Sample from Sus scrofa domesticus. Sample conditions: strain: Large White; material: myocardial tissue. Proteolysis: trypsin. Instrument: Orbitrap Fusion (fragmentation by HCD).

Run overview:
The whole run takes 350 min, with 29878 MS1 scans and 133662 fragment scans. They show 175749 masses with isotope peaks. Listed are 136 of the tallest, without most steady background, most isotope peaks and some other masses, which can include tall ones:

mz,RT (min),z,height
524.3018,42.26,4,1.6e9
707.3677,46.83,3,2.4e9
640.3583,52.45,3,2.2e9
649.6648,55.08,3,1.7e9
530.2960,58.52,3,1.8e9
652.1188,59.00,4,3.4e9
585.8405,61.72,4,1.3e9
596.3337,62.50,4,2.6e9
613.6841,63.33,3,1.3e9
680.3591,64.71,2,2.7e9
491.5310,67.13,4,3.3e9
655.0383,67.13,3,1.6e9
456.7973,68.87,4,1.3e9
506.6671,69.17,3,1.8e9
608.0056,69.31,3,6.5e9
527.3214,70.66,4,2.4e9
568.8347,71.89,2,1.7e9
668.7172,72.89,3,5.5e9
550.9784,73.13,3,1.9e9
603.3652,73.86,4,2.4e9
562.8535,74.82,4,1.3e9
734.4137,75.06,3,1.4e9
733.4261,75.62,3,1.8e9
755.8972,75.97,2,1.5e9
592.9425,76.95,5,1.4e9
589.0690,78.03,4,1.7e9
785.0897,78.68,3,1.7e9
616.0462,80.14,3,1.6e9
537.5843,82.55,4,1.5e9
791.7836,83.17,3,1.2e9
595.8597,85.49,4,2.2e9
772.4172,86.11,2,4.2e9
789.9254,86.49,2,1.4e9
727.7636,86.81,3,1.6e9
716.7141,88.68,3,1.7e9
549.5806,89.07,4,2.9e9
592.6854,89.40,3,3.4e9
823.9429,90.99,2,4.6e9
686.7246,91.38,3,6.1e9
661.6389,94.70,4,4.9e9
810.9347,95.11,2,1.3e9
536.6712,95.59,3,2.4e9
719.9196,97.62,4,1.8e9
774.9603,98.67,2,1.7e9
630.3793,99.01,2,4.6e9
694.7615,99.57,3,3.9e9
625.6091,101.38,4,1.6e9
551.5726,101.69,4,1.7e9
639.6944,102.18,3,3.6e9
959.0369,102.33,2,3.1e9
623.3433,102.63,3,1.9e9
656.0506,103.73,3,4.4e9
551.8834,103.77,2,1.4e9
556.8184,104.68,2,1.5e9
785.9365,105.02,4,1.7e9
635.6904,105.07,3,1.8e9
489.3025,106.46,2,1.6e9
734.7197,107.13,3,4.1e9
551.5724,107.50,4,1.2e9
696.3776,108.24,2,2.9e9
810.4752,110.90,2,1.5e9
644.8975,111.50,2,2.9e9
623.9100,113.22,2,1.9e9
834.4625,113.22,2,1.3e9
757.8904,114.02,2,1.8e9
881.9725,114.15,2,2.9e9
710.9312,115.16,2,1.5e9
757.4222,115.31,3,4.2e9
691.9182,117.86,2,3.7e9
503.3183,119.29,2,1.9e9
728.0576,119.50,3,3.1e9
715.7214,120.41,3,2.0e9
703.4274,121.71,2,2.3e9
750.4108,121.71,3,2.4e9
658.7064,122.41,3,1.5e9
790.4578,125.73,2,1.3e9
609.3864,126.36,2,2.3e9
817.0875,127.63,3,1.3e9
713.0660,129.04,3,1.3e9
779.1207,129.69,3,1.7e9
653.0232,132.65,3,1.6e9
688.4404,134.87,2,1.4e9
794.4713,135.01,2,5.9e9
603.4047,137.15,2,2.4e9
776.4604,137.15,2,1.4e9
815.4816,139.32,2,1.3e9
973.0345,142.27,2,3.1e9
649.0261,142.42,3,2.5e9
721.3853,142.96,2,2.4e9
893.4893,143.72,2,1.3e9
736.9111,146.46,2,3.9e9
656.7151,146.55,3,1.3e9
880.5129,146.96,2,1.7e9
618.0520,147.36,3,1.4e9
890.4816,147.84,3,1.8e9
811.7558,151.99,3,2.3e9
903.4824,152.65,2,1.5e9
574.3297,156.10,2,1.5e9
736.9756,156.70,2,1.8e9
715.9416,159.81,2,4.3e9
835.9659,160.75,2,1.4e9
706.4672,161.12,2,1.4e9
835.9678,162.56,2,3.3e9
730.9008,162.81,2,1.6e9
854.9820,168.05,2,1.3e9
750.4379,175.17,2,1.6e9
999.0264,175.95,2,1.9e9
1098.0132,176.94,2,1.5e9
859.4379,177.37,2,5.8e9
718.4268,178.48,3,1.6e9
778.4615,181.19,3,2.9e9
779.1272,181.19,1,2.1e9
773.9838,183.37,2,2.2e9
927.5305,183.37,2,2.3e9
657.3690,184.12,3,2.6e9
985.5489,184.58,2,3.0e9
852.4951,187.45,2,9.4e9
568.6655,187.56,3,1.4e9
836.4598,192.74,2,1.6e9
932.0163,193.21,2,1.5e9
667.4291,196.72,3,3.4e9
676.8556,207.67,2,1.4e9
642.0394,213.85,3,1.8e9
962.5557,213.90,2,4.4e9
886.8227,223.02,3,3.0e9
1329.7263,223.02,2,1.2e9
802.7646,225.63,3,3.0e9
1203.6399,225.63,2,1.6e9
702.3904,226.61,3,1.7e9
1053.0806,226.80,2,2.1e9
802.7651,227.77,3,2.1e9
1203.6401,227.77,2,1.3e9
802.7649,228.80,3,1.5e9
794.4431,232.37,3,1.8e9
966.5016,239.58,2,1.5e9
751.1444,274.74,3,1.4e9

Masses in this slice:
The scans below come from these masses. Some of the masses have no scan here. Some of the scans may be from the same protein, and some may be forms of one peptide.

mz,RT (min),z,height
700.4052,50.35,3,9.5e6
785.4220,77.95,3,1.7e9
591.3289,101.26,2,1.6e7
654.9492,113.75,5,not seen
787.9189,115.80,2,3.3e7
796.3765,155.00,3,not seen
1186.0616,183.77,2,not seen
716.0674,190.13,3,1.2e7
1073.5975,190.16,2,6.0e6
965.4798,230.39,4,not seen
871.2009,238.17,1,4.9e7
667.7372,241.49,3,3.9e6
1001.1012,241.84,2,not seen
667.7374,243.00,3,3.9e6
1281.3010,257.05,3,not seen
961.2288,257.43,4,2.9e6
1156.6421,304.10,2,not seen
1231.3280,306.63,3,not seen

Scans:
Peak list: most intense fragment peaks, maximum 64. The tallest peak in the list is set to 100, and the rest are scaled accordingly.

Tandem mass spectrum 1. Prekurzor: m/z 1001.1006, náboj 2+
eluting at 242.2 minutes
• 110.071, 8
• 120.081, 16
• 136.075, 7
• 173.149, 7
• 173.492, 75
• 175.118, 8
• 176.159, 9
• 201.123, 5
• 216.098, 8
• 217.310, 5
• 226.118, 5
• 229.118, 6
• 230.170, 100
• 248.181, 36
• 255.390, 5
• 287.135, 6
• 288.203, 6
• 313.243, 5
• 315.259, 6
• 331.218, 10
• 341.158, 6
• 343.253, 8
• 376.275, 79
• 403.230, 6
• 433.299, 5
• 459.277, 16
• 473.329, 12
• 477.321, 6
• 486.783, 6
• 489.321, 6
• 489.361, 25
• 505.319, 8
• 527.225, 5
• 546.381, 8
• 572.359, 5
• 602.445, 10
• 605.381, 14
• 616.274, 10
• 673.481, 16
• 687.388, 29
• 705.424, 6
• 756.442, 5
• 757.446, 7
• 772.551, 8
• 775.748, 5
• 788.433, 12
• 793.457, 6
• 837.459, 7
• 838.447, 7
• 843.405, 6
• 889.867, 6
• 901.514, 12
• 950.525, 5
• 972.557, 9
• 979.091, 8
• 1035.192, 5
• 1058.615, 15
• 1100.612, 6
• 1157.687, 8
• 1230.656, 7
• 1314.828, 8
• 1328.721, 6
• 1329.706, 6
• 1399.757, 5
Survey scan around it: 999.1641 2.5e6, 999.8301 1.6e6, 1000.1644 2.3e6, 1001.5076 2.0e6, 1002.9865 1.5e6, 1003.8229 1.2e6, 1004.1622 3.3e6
Fragment ions: 376.275 (y1); 489.361 (y2); 602.445 (y3); 673.481 (y4); 772.551 (y5); 1314.828 (y10); 331.218 (b1); 459.277 (b2); 572.359 (b3); 687.388 (b4); 788.433 (b5); 901.514 (b6); 972.557 (b7); 1100.612 (b8); 1328.721 (b10); 1399.757 (b11); 230.170 (tag ion)
Leading candidate: [TMT6plex]-TQLDTLAQEVALLK[TMT6plex]
Posterior probability: 99%
Runners-up: none
Protein: C-type lectin domain family 3 member B (CLEC3B, A0A4X1TEJ3)

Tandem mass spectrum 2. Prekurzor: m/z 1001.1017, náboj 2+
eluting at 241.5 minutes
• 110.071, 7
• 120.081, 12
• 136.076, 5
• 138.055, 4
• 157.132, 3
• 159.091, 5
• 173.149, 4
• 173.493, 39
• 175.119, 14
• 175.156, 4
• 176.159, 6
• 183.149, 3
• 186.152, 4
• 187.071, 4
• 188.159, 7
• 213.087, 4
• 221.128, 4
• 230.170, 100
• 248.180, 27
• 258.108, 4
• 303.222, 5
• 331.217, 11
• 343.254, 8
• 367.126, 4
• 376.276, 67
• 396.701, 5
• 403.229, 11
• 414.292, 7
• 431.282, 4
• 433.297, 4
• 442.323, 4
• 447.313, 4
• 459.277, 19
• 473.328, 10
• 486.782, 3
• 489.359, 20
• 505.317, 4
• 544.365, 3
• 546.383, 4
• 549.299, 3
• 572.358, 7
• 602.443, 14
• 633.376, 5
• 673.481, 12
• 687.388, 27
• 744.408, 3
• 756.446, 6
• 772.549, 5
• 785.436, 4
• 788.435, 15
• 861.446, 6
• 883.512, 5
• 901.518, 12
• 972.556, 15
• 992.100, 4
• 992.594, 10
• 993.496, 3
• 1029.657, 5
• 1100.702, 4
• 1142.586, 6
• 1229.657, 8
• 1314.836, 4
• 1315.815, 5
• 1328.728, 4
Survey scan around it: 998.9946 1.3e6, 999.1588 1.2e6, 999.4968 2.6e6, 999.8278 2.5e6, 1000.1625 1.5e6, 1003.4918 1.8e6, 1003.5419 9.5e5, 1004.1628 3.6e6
Same precursor as scan 1. Recurring here: scan 1's b6, b7, b10, y1, y2, y3, y4 and y5.
Fragment ions: 376.276 (y1); 489.359 (y2); 602.443 (y3); 673.481 (y4); 772.549 (y5); 1029.657 (y7); 331.217 (b1); 459.277 (b2); 572.358 (b3); 687.388 (b4); 788.435 (b5); 901.518 (b6); 972.556 (b7); 1229.657 (b9); 1328.728 (b10); 883.512 (b6-H2O); 303.222 (a1); 431.282 (a2); 544.365 (a3); 992.100 (precursor-H2O++); 992.594 (precursor-NH3++); 258.108 (internal-QE); 230.170 (tag ion)
Leading candidate: [TMT6plex]-TQLDTLAQEVALLK[TMT6plex]
Posterior probability: 99%
Runners-up: none
Protein: C-type lectin domain family 3 member B (CLEC3B, A0A4X1TEJ3)

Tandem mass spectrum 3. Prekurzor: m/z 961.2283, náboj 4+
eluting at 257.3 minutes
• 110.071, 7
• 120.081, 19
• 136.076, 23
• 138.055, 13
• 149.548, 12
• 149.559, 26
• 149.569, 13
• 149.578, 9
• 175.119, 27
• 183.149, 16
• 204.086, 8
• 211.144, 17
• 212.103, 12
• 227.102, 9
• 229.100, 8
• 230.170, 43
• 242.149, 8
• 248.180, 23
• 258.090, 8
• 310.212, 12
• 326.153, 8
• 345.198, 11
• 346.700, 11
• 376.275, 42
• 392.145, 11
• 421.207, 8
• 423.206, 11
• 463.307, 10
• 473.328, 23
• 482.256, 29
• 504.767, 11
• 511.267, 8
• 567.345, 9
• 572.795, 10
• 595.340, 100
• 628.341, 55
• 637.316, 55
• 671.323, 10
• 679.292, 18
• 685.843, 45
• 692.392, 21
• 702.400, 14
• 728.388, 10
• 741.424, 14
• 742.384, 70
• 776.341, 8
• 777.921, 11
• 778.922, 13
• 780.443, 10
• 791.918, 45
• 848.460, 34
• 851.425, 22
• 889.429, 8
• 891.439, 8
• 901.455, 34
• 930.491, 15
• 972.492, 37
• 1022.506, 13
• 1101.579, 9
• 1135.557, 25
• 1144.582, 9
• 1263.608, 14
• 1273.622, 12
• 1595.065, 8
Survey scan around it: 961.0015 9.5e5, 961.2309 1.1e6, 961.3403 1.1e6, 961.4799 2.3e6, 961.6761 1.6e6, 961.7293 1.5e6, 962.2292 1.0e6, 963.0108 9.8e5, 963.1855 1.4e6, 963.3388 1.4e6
Fragment ions: 175.119 (y1); 628.341 (y5); 741.424 (y6); 901.455 (y7); 972.492 (y8); 1135.557 (y9); 1263.608 (y10); 851.425 (y14++); 345.198 (b1); 482.256 (b2); 595.340 (b3); 692.392 (b4); 346.700 (b4++); 1144.582 (b8); 572.795 (b8++); 1273.622 (b9); 637.316 (b9++); 685.843 (b10++); 742.384 (b11++); 791.918 (b12++); 848.460 (b13++); 1022.506 (b16++); 891.439 (y15-NH3++); 567.345 (a3); 183.149 (internal-LP-CO); 211.144 (internal-LP); 212.103 (internal-PN); 227.102 (internal-PE); 229.100 (internal-PM); 242.149 (internal-IQ); 310.212 (internal-PLV); 326.153 (internal-PPM); 421.207 (internal-PPPE); 423.206 (internal-PPPM); 679.292 (internal-PPPEEE); 110.071 (imm H); 136.076 (imm Y); 230.170 (tag ion)
Leading candidate: [TMT6plex]-DHLPPPEEEPLVLMC[Carbamidomethyl]GPPPMIQYAC[Carbamidomethyl]LPNLER
Posterior probability: 99%
Runners-up: none
Protein: NADH-cytochrome b5 reductase 3 (CYB5R3, P83686)

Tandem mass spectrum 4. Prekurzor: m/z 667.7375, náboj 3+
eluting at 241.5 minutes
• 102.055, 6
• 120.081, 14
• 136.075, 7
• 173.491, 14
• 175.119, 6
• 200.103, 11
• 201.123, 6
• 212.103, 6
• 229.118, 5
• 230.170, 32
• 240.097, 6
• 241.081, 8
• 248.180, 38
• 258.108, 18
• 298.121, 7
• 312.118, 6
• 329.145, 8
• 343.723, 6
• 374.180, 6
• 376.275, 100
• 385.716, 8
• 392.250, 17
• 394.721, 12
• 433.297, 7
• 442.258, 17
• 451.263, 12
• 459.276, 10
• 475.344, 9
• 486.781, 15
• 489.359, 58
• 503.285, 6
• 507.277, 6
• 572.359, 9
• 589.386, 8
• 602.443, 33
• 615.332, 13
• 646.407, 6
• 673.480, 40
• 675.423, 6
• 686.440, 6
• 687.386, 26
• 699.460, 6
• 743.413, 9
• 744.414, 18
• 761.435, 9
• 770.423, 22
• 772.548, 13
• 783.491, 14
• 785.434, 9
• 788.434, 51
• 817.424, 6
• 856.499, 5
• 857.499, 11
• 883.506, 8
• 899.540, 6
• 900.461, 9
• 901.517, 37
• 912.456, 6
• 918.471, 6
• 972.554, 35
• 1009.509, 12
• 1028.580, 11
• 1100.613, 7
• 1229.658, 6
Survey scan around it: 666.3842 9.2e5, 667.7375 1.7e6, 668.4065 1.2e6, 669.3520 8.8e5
Same neutral mass as scan 2, at another charge and at about the same time. The peaks in common include that scan's b6, b7, b9, y1, y2, y3, y4 and y5.
Fragment ions: 376.275 (y1); 489.359 (y2); 602.443 (y3); 673.480 (y4); 772.548 (y5); 459.276 (b2); 572.359 (b3); 687.386 (b4); 788.434 (b5); 901.517 (b6); 972.554 (b7); 1100.613 (b8); 1229.658 (b9); 770.423 (b5-H2O); 883.506 (b6-H2O); 200.103 (internal-AQ); 201.123 (internal-LD-CO); 229.118 (internal-LD); 240.097 (internal-QE-H2O); 258.108 (internal-QE); 329.145 (internal-AQE); 102.055 (imm E); 230.170 (tag ion)
Leading candidate: [TMT6plex]-TQLDTLAQEVALLK[TMT6plex]
Posterior probability: 99%
Runners-up: none
Protein: C-type lectin domain family 3 member B (CLEC3B, A0A4X1TEJ3)

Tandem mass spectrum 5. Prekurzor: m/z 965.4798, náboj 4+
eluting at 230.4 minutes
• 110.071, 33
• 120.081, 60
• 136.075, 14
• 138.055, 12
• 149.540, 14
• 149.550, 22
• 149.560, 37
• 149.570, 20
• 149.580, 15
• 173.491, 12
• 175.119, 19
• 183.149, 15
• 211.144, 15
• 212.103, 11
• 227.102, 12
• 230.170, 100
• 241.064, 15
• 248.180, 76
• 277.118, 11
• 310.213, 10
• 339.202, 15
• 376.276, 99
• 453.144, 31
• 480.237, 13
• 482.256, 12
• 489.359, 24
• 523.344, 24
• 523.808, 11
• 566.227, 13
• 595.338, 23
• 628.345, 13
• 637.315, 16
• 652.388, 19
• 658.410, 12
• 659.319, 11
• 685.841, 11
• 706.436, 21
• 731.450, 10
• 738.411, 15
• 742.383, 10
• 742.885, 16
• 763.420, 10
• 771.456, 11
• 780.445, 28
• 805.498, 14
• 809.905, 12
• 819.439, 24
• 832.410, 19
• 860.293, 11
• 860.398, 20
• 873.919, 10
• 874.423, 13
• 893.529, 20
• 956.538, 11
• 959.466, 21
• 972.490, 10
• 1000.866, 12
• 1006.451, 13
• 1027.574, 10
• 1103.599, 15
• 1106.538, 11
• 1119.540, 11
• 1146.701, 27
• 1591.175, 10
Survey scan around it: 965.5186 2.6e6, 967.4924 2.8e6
Fragment ions: 175.119 (y1); 628.345 (y5); 972.490 (y8); 482.256 (b2); 595.338 (b3); 637.315 (b9++); 685.841 (b10++); 742.383 (b11++); 110.071 (imm H); 136.075 (imm Y); 230.170 (tag ion); 742.885 (b11++ 13C)
Leading candidate: [TMT6plex]-DHLPPPEEEPLVLMC[Carbamidomethyl]GPPPM[Oxidation]IQYAC[Carbamidomethyl]LPNLER selected as M+1
Posterior probability: 50%
Runners-up: [TMT6plex]-DHLPPPEEEPLVLM[Oxidation]C[Carbamidomethyl]GPPPMIQYAC[Carbamidomethyl]LPNLER selected as M+1, probability 20%; [TMT6plex]-DHLPPPEEEPLVLMC[Carbamidomethyl]GPPP[Oxidation]MIQYAC[Carbamidomethyl]LPNLER selected as M+1, probability 5%
Positional isomers that this scan does not fully resolve.
Protein: NADH-cytochrome b5 reductase 3 (CYB5R3, P83686), if the peptide is right

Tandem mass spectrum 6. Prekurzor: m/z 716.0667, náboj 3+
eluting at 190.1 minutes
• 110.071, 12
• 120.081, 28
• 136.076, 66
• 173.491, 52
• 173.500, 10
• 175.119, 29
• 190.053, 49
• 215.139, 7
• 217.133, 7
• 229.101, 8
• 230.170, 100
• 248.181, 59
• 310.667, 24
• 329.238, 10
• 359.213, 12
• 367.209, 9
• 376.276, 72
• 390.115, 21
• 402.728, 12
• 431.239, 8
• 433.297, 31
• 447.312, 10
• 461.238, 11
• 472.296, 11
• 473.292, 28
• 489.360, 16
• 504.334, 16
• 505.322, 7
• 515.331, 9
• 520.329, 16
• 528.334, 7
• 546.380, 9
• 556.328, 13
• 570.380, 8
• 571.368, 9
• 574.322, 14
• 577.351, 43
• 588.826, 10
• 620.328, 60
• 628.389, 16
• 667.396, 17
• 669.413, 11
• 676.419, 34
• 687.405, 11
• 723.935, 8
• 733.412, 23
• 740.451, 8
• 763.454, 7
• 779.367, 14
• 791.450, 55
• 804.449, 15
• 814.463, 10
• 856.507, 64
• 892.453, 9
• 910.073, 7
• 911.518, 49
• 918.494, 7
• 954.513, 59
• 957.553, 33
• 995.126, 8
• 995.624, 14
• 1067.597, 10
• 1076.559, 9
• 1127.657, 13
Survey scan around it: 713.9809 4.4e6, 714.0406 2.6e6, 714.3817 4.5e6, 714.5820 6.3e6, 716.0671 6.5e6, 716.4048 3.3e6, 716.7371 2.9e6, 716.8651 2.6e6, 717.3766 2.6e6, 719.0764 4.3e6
Fragment ions: 175.119 (y1); 515.331 (y4); 856.507 (y7); 957.553 (y8); 1127.657 (y10); 473.292 (b3); 620.328 (b4); 733.412 (b5); 804.449 (b6); 918.494 (b8); 1076.559 (b10); 556.328 (b4-CH4SO); 669.413 (b5-CH4SO); 740.451 (b6-CH4SO); 230.170 (tag ion)
Leading candidate: [TMT6plex]-SVGM[Oxidation]IAGGTGITPMLQVIR
Posterior probability: 99%
Runners-up: none
Protein: NADH-cytochrome b5 reductase 3 (CYB5R3, P83686)
Probable co-eluting peptide: [TMT6plex]-ELVGYYIESSVVGSGK[TMT6plex] (3+), giving 376.276 (y1); 433.297 (y2); 472.296 (b2); 520.329 (y3); 571.368 (b3); 577.351 (y4); 628.389 (b4); 676.419 (y5); 791.450 (b5); 954.513 (b6); 1067.597 (b7)

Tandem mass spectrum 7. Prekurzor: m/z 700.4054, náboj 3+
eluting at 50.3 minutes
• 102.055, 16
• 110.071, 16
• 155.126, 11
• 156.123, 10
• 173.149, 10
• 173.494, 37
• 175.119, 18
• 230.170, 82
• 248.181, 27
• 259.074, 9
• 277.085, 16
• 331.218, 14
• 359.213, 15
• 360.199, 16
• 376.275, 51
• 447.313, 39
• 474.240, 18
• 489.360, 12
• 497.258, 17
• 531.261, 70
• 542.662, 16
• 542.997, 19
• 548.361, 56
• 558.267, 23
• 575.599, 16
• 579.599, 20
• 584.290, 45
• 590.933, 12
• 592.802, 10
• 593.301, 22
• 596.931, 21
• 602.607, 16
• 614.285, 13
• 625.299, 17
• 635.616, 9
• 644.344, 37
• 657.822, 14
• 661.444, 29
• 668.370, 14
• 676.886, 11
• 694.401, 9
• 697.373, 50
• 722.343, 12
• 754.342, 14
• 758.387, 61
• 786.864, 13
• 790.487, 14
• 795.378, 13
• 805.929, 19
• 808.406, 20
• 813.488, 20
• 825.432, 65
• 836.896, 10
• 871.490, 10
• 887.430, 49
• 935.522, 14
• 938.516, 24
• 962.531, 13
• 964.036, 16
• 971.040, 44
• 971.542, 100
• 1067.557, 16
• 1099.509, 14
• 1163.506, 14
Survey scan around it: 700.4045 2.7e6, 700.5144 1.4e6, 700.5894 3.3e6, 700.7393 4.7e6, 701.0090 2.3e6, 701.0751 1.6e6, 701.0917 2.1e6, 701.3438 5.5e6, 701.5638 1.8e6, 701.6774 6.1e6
Fragment ions: no assignments
Leading candidate: unidentified

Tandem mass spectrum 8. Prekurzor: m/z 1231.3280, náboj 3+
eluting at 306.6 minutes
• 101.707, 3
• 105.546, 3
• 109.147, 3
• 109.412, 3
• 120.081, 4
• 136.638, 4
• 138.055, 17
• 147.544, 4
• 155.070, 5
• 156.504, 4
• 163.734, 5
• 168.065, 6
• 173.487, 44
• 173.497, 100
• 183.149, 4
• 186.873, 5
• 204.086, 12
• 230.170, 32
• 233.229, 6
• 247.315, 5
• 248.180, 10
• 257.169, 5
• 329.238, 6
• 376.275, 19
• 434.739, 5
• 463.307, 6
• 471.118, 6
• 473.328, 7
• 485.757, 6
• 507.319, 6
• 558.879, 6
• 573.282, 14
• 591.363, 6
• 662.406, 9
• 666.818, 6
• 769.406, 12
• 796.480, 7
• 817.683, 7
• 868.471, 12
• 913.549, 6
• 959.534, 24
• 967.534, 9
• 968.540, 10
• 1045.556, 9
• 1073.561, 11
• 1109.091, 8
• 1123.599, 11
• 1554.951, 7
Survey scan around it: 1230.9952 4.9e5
Fragment ions: no assignments
Leading candidate: not identified

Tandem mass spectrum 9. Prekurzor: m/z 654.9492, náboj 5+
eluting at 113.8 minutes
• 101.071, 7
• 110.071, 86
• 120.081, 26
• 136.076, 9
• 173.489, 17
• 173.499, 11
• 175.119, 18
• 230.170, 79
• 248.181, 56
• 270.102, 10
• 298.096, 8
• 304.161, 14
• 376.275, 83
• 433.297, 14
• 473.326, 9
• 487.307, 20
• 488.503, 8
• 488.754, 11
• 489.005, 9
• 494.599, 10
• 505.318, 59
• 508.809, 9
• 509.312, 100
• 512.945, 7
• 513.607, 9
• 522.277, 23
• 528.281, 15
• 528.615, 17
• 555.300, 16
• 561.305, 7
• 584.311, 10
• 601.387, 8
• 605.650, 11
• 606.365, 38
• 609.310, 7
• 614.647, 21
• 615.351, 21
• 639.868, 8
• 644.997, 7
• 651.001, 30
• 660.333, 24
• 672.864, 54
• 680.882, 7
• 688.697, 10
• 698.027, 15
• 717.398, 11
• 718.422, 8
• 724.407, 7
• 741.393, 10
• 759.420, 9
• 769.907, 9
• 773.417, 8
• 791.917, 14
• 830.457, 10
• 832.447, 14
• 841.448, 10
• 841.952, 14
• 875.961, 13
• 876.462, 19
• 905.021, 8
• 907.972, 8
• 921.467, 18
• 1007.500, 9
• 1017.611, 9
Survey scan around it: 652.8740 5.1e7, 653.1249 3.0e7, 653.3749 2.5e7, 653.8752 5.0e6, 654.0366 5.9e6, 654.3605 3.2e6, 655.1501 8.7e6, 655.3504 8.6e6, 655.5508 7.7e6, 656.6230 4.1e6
Fragment ions: 376.275 (y1); 505.318 (y2); 606.365 (y3); 1017.611 (b5); 509.312 (b5++); 615.351 (b7++); 672.864 (b8++); 741.393 (b9++); 494.599 (b9+++); 791.917 (b10++); 528.281 (b10+++); 841.448 (b11++); 561.305 (b11+++); 921.467 (b12++); 614.647 (b12+++); 660.333 (b13+++); 698.027 (b14+++); 487.307 (y2-H2O); 717.398 (y4-NH3); 830.457 (y5-H2O); 832.447 (b11-H2O++); 270.102 (internal-C[Carbamidomethyl]H-CO); 298.096 (internal-C[Carbamidomethyl]H); 101.071 (imm Q); 110.071 (imm H); 120.081 (imm F); 230.170 (tag ion); 528.615 (b10+++ 13C); 841.952 (b11++ 13C)
Leading candidate: [TMT6plex]-AIMK[TMT6plex]DPDDHTVC[Carbamidomethyl]HLLFANQTEK[TMT6plex]
Posterior probability: 99%
Runners-up: none
Protein: NADH-cytochrome b5 reductase 3 (CYB5R3, P83686)

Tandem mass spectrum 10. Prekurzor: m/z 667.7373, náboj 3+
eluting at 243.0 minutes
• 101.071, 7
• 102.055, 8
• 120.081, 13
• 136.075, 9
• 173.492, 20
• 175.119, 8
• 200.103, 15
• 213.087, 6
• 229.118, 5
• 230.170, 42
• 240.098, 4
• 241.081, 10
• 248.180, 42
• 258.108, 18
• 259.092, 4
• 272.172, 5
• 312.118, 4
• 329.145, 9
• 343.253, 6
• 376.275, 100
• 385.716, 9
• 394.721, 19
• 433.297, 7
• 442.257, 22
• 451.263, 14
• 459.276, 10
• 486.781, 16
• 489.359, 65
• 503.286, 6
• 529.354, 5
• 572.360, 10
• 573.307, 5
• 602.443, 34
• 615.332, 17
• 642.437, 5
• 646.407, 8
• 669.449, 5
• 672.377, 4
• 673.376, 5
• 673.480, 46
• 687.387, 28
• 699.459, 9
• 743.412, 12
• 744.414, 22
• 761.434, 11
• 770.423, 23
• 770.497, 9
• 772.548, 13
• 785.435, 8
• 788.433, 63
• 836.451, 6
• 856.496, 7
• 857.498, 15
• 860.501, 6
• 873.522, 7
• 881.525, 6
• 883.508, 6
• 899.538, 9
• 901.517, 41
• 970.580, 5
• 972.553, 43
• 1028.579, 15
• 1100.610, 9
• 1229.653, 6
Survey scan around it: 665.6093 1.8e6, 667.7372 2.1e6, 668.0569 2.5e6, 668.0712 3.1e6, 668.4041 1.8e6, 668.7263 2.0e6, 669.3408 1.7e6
The same precursor as scan 4, but 2 min later. The peaks in common include scan 4's b7, b8, b9, y1, y2, y3, y4 and y5.
Fragment ions: 376.275 (y1); 489.359 (y2); 602.443 (y3); 673.480 (y4); 772.548 (y5); 459.276 (b2); 572.360 (b3); 687.387 (b4); 788.433 (b5); 901.517 (b6); 972.553 (b7); 1100.610 (b8); 1229.653 (b9); 770.423 (b5-H2O); 883.508 (b6-H2O); 873.522 (a6); 200.103 (internal-AQ); 229.118 (internal-LD); 240.098 (internal-QE-H2O); 258.108 (internal-QE); 329.145 (internal-AQE); 101.071 (imm Q); 102.055 (imm E); 230.170 (tag ion)
Leading candidate: [TMT6plex]-TQLDTLAQEVALLK[TMT6plex]
Posterior probability: 99%
Runners-up: none
Protein: C-type lectin domain family 3 member B (CLEC3B, A0A4X1TEJ3)

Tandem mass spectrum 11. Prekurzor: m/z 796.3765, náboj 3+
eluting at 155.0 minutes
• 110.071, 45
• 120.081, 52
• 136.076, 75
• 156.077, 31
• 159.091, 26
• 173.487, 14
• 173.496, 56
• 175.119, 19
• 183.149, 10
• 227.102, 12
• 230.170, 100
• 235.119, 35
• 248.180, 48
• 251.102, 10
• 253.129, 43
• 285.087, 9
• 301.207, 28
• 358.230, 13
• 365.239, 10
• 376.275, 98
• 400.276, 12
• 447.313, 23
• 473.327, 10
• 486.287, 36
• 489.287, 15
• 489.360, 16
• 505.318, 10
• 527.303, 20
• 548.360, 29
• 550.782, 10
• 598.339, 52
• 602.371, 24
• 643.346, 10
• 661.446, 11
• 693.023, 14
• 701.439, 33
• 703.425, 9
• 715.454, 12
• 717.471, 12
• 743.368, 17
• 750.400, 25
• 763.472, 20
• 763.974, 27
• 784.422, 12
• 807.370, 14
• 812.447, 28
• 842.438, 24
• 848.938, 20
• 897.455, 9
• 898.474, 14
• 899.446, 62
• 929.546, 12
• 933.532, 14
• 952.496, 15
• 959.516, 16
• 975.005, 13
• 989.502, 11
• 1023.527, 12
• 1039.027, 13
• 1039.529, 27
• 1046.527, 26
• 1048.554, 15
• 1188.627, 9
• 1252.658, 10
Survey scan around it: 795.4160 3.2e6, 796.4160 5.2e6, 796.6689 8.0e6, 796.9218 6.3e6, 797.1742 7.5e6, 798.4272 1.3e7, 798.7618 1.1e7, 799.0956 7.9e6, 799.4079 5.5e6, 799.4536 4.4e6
Fragment ions: 175.119 (y1); 807.370 (y6); 301.207 (b1); 527.303 (b3); 598.339 (b4); 784.422 (b5); 899.446 (b6); 743.368 (y6-CH4SO); 842.438 (y7-CH4SO); 989.502 (y8-CH4SO); 1046.527 (y9-CH4SO); 120.081 (imm F); 136.076 (imm Y); 159.091 (imm W); 230.170 (tag ion)
Leading candidate: [TMT6plex]-APEAWDYSQGFVNEEM[Oxidation]IR
Posterior probability: 90%
Runners-up: none
Protein: NADH-cytochrome b5 reductase 3 (CYB5R3, P83686)

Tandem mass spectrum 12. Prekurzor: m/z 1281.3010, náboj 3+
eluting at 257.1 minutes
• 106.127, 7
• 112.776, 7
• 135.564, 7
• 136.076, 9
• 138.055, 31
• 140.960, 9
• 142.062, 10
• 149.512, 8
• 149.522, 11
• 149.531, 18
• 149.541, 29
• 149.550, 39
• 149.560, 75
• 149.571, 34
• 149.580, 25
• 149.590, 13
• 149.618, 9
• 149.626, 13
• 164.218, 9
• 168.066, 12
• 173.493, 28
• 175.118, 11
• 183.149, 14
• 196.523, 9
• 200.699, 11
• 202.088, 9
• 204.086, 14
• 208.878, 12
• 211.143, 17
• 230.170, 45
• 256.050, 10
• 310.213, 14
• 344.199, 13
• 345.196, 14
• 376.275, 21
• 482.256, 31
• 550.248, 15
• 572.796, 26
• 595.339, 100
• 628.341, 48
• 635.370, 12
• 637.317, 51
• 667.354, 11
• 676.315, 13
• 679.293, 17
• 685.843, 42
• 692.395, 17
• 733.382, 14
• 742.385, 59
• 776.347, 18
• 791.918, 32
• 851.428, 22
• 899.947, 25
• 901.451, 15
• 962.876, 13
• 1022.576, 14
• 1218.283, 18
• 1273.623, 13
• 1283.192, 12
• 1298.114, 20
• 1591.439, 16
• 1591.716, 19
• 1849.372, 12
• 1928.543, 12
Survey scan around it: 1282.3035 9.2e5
Same neutral mass as scan 3, in a different charge state and at about the same time. Recurring here: scan 3's b9++, b10++, b11++, b12++, y1, y5, y7 and y14++.
Fragment ions: 175.118 (y1); 628.341 (y5); 901.451 (y7); 851.428 (y14++); 899.947 (y15++); 345.196 (b1); 482.256 (b2); 595.339 (b3); 692.395 (b4); 572.796 (b8++); 1273.623 (b9); 637.317 (b9++); 685.843 (b10++); 742.385 (b11++); 791.918 (b12++); 733.382 (b11-H2O++); 310.213 (internal-PLV); 344.199 (internal-VLM); 550.248 (internal-PPPEE); 679.293 (internal-PPPEEE); 136.076 (imm Y); 230.170 (tag ion)
Leading candidate: [TMT6plex]-DHLPPPEEEPLVLMC[Carbamidomethyl]GPPPMIQYAC[Carbamidomethyl]LPNLER
Posterior probability: 90%
Runners-up: none
Protein: NADH-cytochrome b5 reductase 3 (CYB5R3, P83686)

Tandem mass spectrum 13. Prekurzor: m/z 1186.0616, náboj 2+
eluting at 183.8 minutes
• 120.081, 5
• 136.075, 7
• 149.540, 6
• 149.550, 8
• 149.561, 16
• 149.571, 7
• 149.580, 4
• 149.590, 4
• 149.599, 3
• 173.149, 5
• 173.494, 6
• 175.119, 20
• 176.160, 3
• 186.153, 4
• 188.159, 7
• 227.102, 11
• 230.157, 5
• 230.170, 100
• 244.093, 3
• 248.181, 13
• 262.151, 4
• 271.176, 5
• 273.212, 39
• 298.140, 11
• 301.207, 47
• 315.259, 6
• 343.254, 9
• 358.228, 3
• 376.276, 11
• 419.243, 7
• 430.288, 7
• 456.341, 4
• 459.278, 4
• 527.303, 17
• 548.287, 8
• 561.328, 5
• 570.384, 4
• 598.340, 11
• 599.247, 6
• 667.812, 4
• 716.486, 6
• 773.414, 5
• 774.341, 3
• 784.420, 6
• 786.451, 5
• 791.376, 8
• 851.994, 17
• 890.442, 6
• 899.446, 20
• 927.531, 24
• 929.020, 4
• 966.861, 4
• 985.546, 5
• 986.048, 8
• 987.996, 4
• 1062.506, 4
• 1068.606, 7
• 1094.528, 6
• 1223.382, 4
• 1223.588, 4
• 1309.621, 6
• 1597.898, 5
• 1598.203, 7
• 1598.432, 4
Relative to scan 11, the neutral mass is about 16.00 Da lighter. Shared peaks include that scan's b1, b3, b4, b5, b6 and y1. Shifted by that mass: scan 11's y6 to 791.376.
Fragment ions: 175.119 (y1); 419.243 (y3); 548.287 (y4); 791.376 (y6); 890.442 (y7); 1094.528 (y9); 1309.621 (y11); 301.207 (b1); 527.303 (b3); 598.340 (b4); 784.420 (b5); 899.446 (b6); 1062.506 (b7); 271.176 (y2-NH3); 774.341 (y6-NH3); 273.212 (a1); 298.140 (internal-PEA); 599.247 (internal-PEAWD); 120.081 (imm F); 136.075 (imm Y); 230.170 (tag ion)
Leading candidate: [TMT6plex]-APEAWDYSQGFVNEEMIR
Posterior probability: 99%
Runners-up: none
Protein: NADH-cytochrome b5 reductase 3 (CYB5R3, P83686)

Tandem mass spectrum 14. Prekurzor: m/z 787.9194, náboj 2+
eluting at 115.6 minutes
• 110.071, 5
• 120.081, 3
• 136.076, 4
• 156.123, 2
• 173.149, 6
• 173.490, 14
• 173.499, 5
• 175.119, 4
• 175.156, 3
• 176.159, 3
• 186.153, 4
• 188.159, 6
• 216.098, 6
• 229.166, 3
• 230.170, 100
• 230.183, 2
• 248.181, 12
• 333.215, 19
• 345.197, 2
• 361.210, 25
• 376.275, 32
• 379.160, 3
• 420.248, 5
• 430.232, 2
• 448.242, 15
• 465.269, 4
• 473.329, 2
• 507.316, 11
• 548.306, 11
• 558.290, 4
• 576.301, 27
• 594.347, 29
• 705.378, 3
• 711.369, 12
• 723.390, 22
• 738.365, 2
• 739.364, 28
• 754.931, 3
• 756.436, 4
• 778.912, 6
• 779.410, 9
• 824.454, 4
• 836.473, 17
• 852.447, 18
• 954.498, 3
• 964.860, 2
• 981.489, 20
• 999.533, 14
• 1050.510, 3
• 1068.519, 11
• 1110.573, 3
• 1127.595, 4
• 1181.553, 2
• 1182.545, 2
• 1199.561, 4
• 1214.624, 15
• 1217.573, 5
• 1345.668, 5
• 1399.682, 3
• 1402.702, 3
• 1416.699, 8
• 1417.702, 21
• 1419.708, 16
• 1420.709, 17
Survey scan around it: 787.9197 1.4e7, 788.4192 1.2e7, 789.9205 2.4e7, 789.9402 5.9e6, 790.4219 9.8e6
Fragment ions: 376.275 (y1); 507.316 (y2); 594.347 (y3); 723.390 (y4); 836.473 (y5); 999.533 (y6); 1127.595 (y7); 1214.624 (y8); 361.210 (b1); 448.242 (b2); 576.301 (b3); 739.364 (b4); 852.447 (b5); 981.489 (b6); 1068.519 (b7); 1199.561 (b8); 705.378 (y4-H2O); 1110.573 (y7-NH3); 430.232 (b2-H2O); 558.290 (b3-H2O); 1050.510 (b7-H2O); 1181.553 (b8-H2O); 1182.545 (b8-NH3); 333.215 (a1); 420.248 (a2); 548.306 (a3); 711.369 (a4); 824.454 (a5); 778.912 (precursor-H2O++); 779.410 (precursor-NH3++); 216.098 (internal-SQ); 379.160 (internal-SQY); 136.076 (imm Y); 230.170 (tag ion)
Leading candidate: [TMT6plex]-MSQYLESMK[TMT6plex]
Posterior probability: 99%
Runners-up: none
Protein: NADH-cytochrome b5 reductase 3 (CYB5R3, P83686)

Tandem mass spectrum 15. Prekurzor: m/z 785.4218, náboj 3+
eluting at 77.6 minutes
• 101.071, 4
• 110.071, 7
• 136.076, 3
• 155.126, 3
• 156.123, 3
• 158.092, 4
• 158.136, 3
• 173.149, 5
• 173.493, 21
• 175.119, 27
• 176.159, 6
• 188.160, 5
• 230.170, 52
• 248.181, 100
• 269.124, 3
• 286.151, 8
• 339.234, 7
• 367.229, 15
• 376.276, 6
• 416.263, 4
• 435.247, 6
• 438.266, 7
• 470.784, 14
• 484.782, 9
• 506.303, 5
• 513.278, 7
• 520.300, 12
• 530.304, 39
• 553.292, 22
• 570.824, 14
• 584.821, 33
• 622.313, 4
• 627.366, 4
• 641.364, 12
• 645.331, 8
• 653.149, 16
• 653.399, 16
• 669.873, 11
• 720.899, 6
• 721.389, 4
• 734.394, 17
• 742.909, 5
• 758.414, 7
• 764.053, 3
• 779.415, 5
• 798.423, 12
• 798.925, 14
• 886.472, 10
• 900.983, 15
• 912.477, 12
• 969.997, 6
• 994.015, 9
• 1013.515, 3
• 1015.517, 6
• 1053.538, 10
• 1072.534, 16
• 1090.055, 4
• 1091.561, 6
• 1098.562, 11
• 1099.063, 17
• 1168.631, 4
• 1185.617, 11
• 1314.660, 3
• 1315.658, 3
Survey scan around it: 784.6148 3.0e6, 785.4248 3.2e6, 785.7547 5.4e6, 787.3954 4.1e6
Fragment ions: 376.276 (y1); 994.015 (y13++); 367.229 (b1); 438.266 (b2); 742.909 (b9++); 669.873 (b8-NH3++); 734.394 (b9-NH3++); 339.234 (a1); 779.415 (precursor-NH3+++); 101.071 (imm Q); 110.071 (imm H); 230.170 (tag ion)
Leading candidate: [TMT6plex]-HAMK[TMT6plex]QAVMEMM[Oxidation]SQK[TMT6plex] selected as M+1
Posterior probability: 15%
Runners-up: [TMT6plex]-HAMK[TMT6plex]QAVMEM[Oxidation]MSQK[TMT6plex] selected as M+1, probability 15%
Positional isomers that this scan does not fully resolve.
Protein: Prefoldin subunit 5 (PFDN5, A0A4X1WBA6), if the peptide is right

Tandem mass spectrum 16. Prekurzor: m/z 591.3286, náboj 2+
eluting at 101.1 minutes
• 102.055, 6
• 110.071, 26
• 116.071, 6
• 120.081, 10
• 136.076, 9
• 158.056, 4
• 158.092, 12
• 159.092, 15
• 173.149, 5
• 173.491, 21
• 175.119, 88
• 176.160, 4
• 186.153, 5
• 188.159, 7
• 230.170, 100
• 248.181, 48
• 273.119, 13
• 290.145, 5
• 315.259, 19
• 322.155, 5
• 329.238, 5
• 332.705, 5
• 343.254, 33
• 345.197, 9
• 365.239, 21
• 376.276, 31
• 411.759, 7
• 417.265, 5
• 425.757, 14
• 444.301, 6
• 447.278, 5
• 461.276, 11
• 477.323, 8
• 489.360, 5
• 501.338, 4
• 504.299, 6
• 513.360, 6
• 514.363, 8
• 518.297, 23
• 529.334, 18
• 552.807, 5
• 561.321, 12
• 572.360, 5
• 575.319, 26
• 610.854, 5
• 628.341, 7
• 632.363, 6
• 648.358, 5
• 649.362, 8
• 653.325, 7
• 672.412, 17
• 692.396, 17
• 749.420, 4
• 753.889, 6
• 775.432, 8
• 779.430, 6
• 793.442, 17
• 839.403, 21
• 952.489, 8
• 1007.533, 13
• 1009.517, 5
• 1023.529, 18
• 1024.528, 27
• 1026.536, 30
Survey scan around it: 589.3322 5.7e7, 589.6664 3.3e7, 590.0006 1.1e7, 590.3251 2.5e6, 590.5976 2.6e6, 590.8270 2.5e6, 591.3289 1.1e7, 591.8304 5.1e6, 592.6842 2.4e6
Fragment ions: 175.119 (y1); 290.145 (y2); 653.325 (y5); 839.403 (y6); 343.254 (b1); 529.334 (b2); 692.396 (b3); 793.442 (b4); 1007.533 (b6); 158.092 (y1-NH3); 273.119 (y2-NH3); 775.432 (b4-H2O); 315.259 (a1); 501.338 (a2); 136.076 (imm Y); 159.092 (imm W); 230.170 (tag ion)
Leading candidate: [TMT6plex]-LWYTVDR
Posterior probability: 99%
Runners-up: none
Protein: NADH-cytochrome b5 reductase 3 (CYB5R3, P83686)

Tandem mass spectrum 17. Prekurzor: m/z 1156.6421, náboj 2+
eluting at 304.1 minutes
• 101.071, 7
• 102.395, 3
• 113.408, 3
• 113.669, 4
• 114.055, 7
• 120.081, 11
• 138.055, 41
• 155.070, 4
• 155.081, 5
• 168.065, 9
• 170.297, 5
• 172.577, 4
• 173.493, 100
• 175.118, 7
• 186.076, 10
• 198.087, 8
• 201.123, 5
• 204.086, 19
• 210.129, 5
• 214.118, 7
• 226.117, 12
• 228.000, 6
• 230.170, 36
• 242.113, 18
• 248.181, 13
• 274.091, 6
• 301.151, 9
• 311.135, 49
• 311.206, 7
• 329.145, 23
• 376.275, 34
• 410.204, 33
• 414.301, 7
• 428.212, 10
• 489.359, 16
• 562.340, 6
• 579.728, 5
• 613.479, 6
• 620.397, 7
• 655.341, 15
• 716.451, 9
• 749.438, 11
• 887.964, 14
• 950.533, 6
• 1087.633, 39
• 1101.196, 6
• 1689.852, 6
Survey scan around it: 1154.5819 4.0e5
Fragment ions: 376.275 (y1); 489.359 (y2); 620.397 (y3); 749.438 (y4); 1087.633 (y7); 114.055 (b1); 242.113 (b2); 329.145 (b3); 428.212 (b4); 655.341 (b6); 311.135 (b3-H2O); 410.204 (b4-H2O); 214.118 (a2); 301.151 (a3); 226.117 (internal-PQ); 101.071 (imm Q); 230.170 (tag ion)
Leading candidate: [Acetyl]-AQSVNITELNLPQLEMLK[TMT6plex]
Posterior probability: 99%
Runners-up: none
Protein: Prefoldin subunit 5 (PFDN5, A0A4X1WBA6)

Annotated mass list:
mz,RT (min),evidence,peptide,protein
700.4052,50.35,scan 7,not assigned,-
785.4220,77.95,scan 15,[TMT6plex]-HAMK[TMT6plex]QAVMEMM[Oxidation]SQK[TMT6plex] selected as M+1 (only a guess),"PFDN5, if the peptide is right"
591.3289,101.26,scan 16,[TMT6plex]-LWYTVDR,CYB5R3
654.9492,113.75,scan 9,[TMT6plex]-AIMK[TMT6plex]DPDDHTVC[Carbamidomethyl]HLLFANQTEK[TMT6plex],CYB5R3
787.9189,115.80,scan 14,[TMT6plex]-MSQYLESMK[TMT6plex],CYB5R3
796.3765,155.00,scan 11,[TMT6plex]-APEAWDYSQGFVNEEM[Oxidation]IR,CYB5R3
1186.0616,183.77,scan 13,[TMT6plex]-APEAWDYSQGFVNEEMIR,CYB5R3
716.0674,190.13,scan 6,[TMT6plex]-SVGM[Oxidation]IAGGTGITPMLQVIR,CYB5R3
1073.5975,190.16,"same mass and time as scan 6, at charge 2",[TMT6plex]-SVGM[Oxidation]IAGGTGITPMLQVIR,CYB5R3
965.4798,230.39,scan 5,[TMT6plex]-DHLPPPEEEPLVLMC[Carbamidomethyl]GPPPM[Oxidation]IQYAC[Carbamidomethyl]LPNLER selected as M+1 (uncertain),"CYB5R3, if the peptide is right"
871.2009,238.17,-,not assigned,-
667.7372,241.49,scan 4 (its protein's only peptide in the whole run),[TMT6plex]-TQLDTLAQEVALLK[TMT6plex],CLEC3B (rests on one peptide)
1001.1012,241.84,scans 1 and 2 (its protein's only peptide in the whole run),[TMT6plex]-TQLDTLAQEVALLK[TMT6plex],CLEC3B (rests on one peptide)
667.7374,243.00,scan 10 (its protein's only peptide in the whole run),[TMT6plex]-TQLDTLAQEVALLK[TMT6plex],CLEC3B (rests on one peptide)
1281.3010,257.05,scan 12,[TMT6plex]-DHLPPPEEEPLVLMC[Carbamidomethyl]GPPPMIQYAC[Carbamidomethyl]LPNLER,CYB5R3
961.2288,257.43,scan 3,[TMT6plex]-DHLPPPEEEPLVLMC[Carbamidomethyl]GPPPMIQYAC[Carbamidomethyl]LPNLER,CYB5R3
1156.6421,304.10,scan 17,[Acetyl]-AQSVNITELNLPQLEMLK[TMT6plex],PFDN5
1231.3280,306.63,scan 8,not assigned,-

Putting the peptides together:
- Scans 3, 6, 9, 11, 12, 13, 14 and 16: 6 peptides of NADH-cytochrome b5 reductase 3 (CYB5R3, P83686). These scans cover residues 98-106, 145-185 and 206-261 of its 272 residues. Scan 5 may belong here too.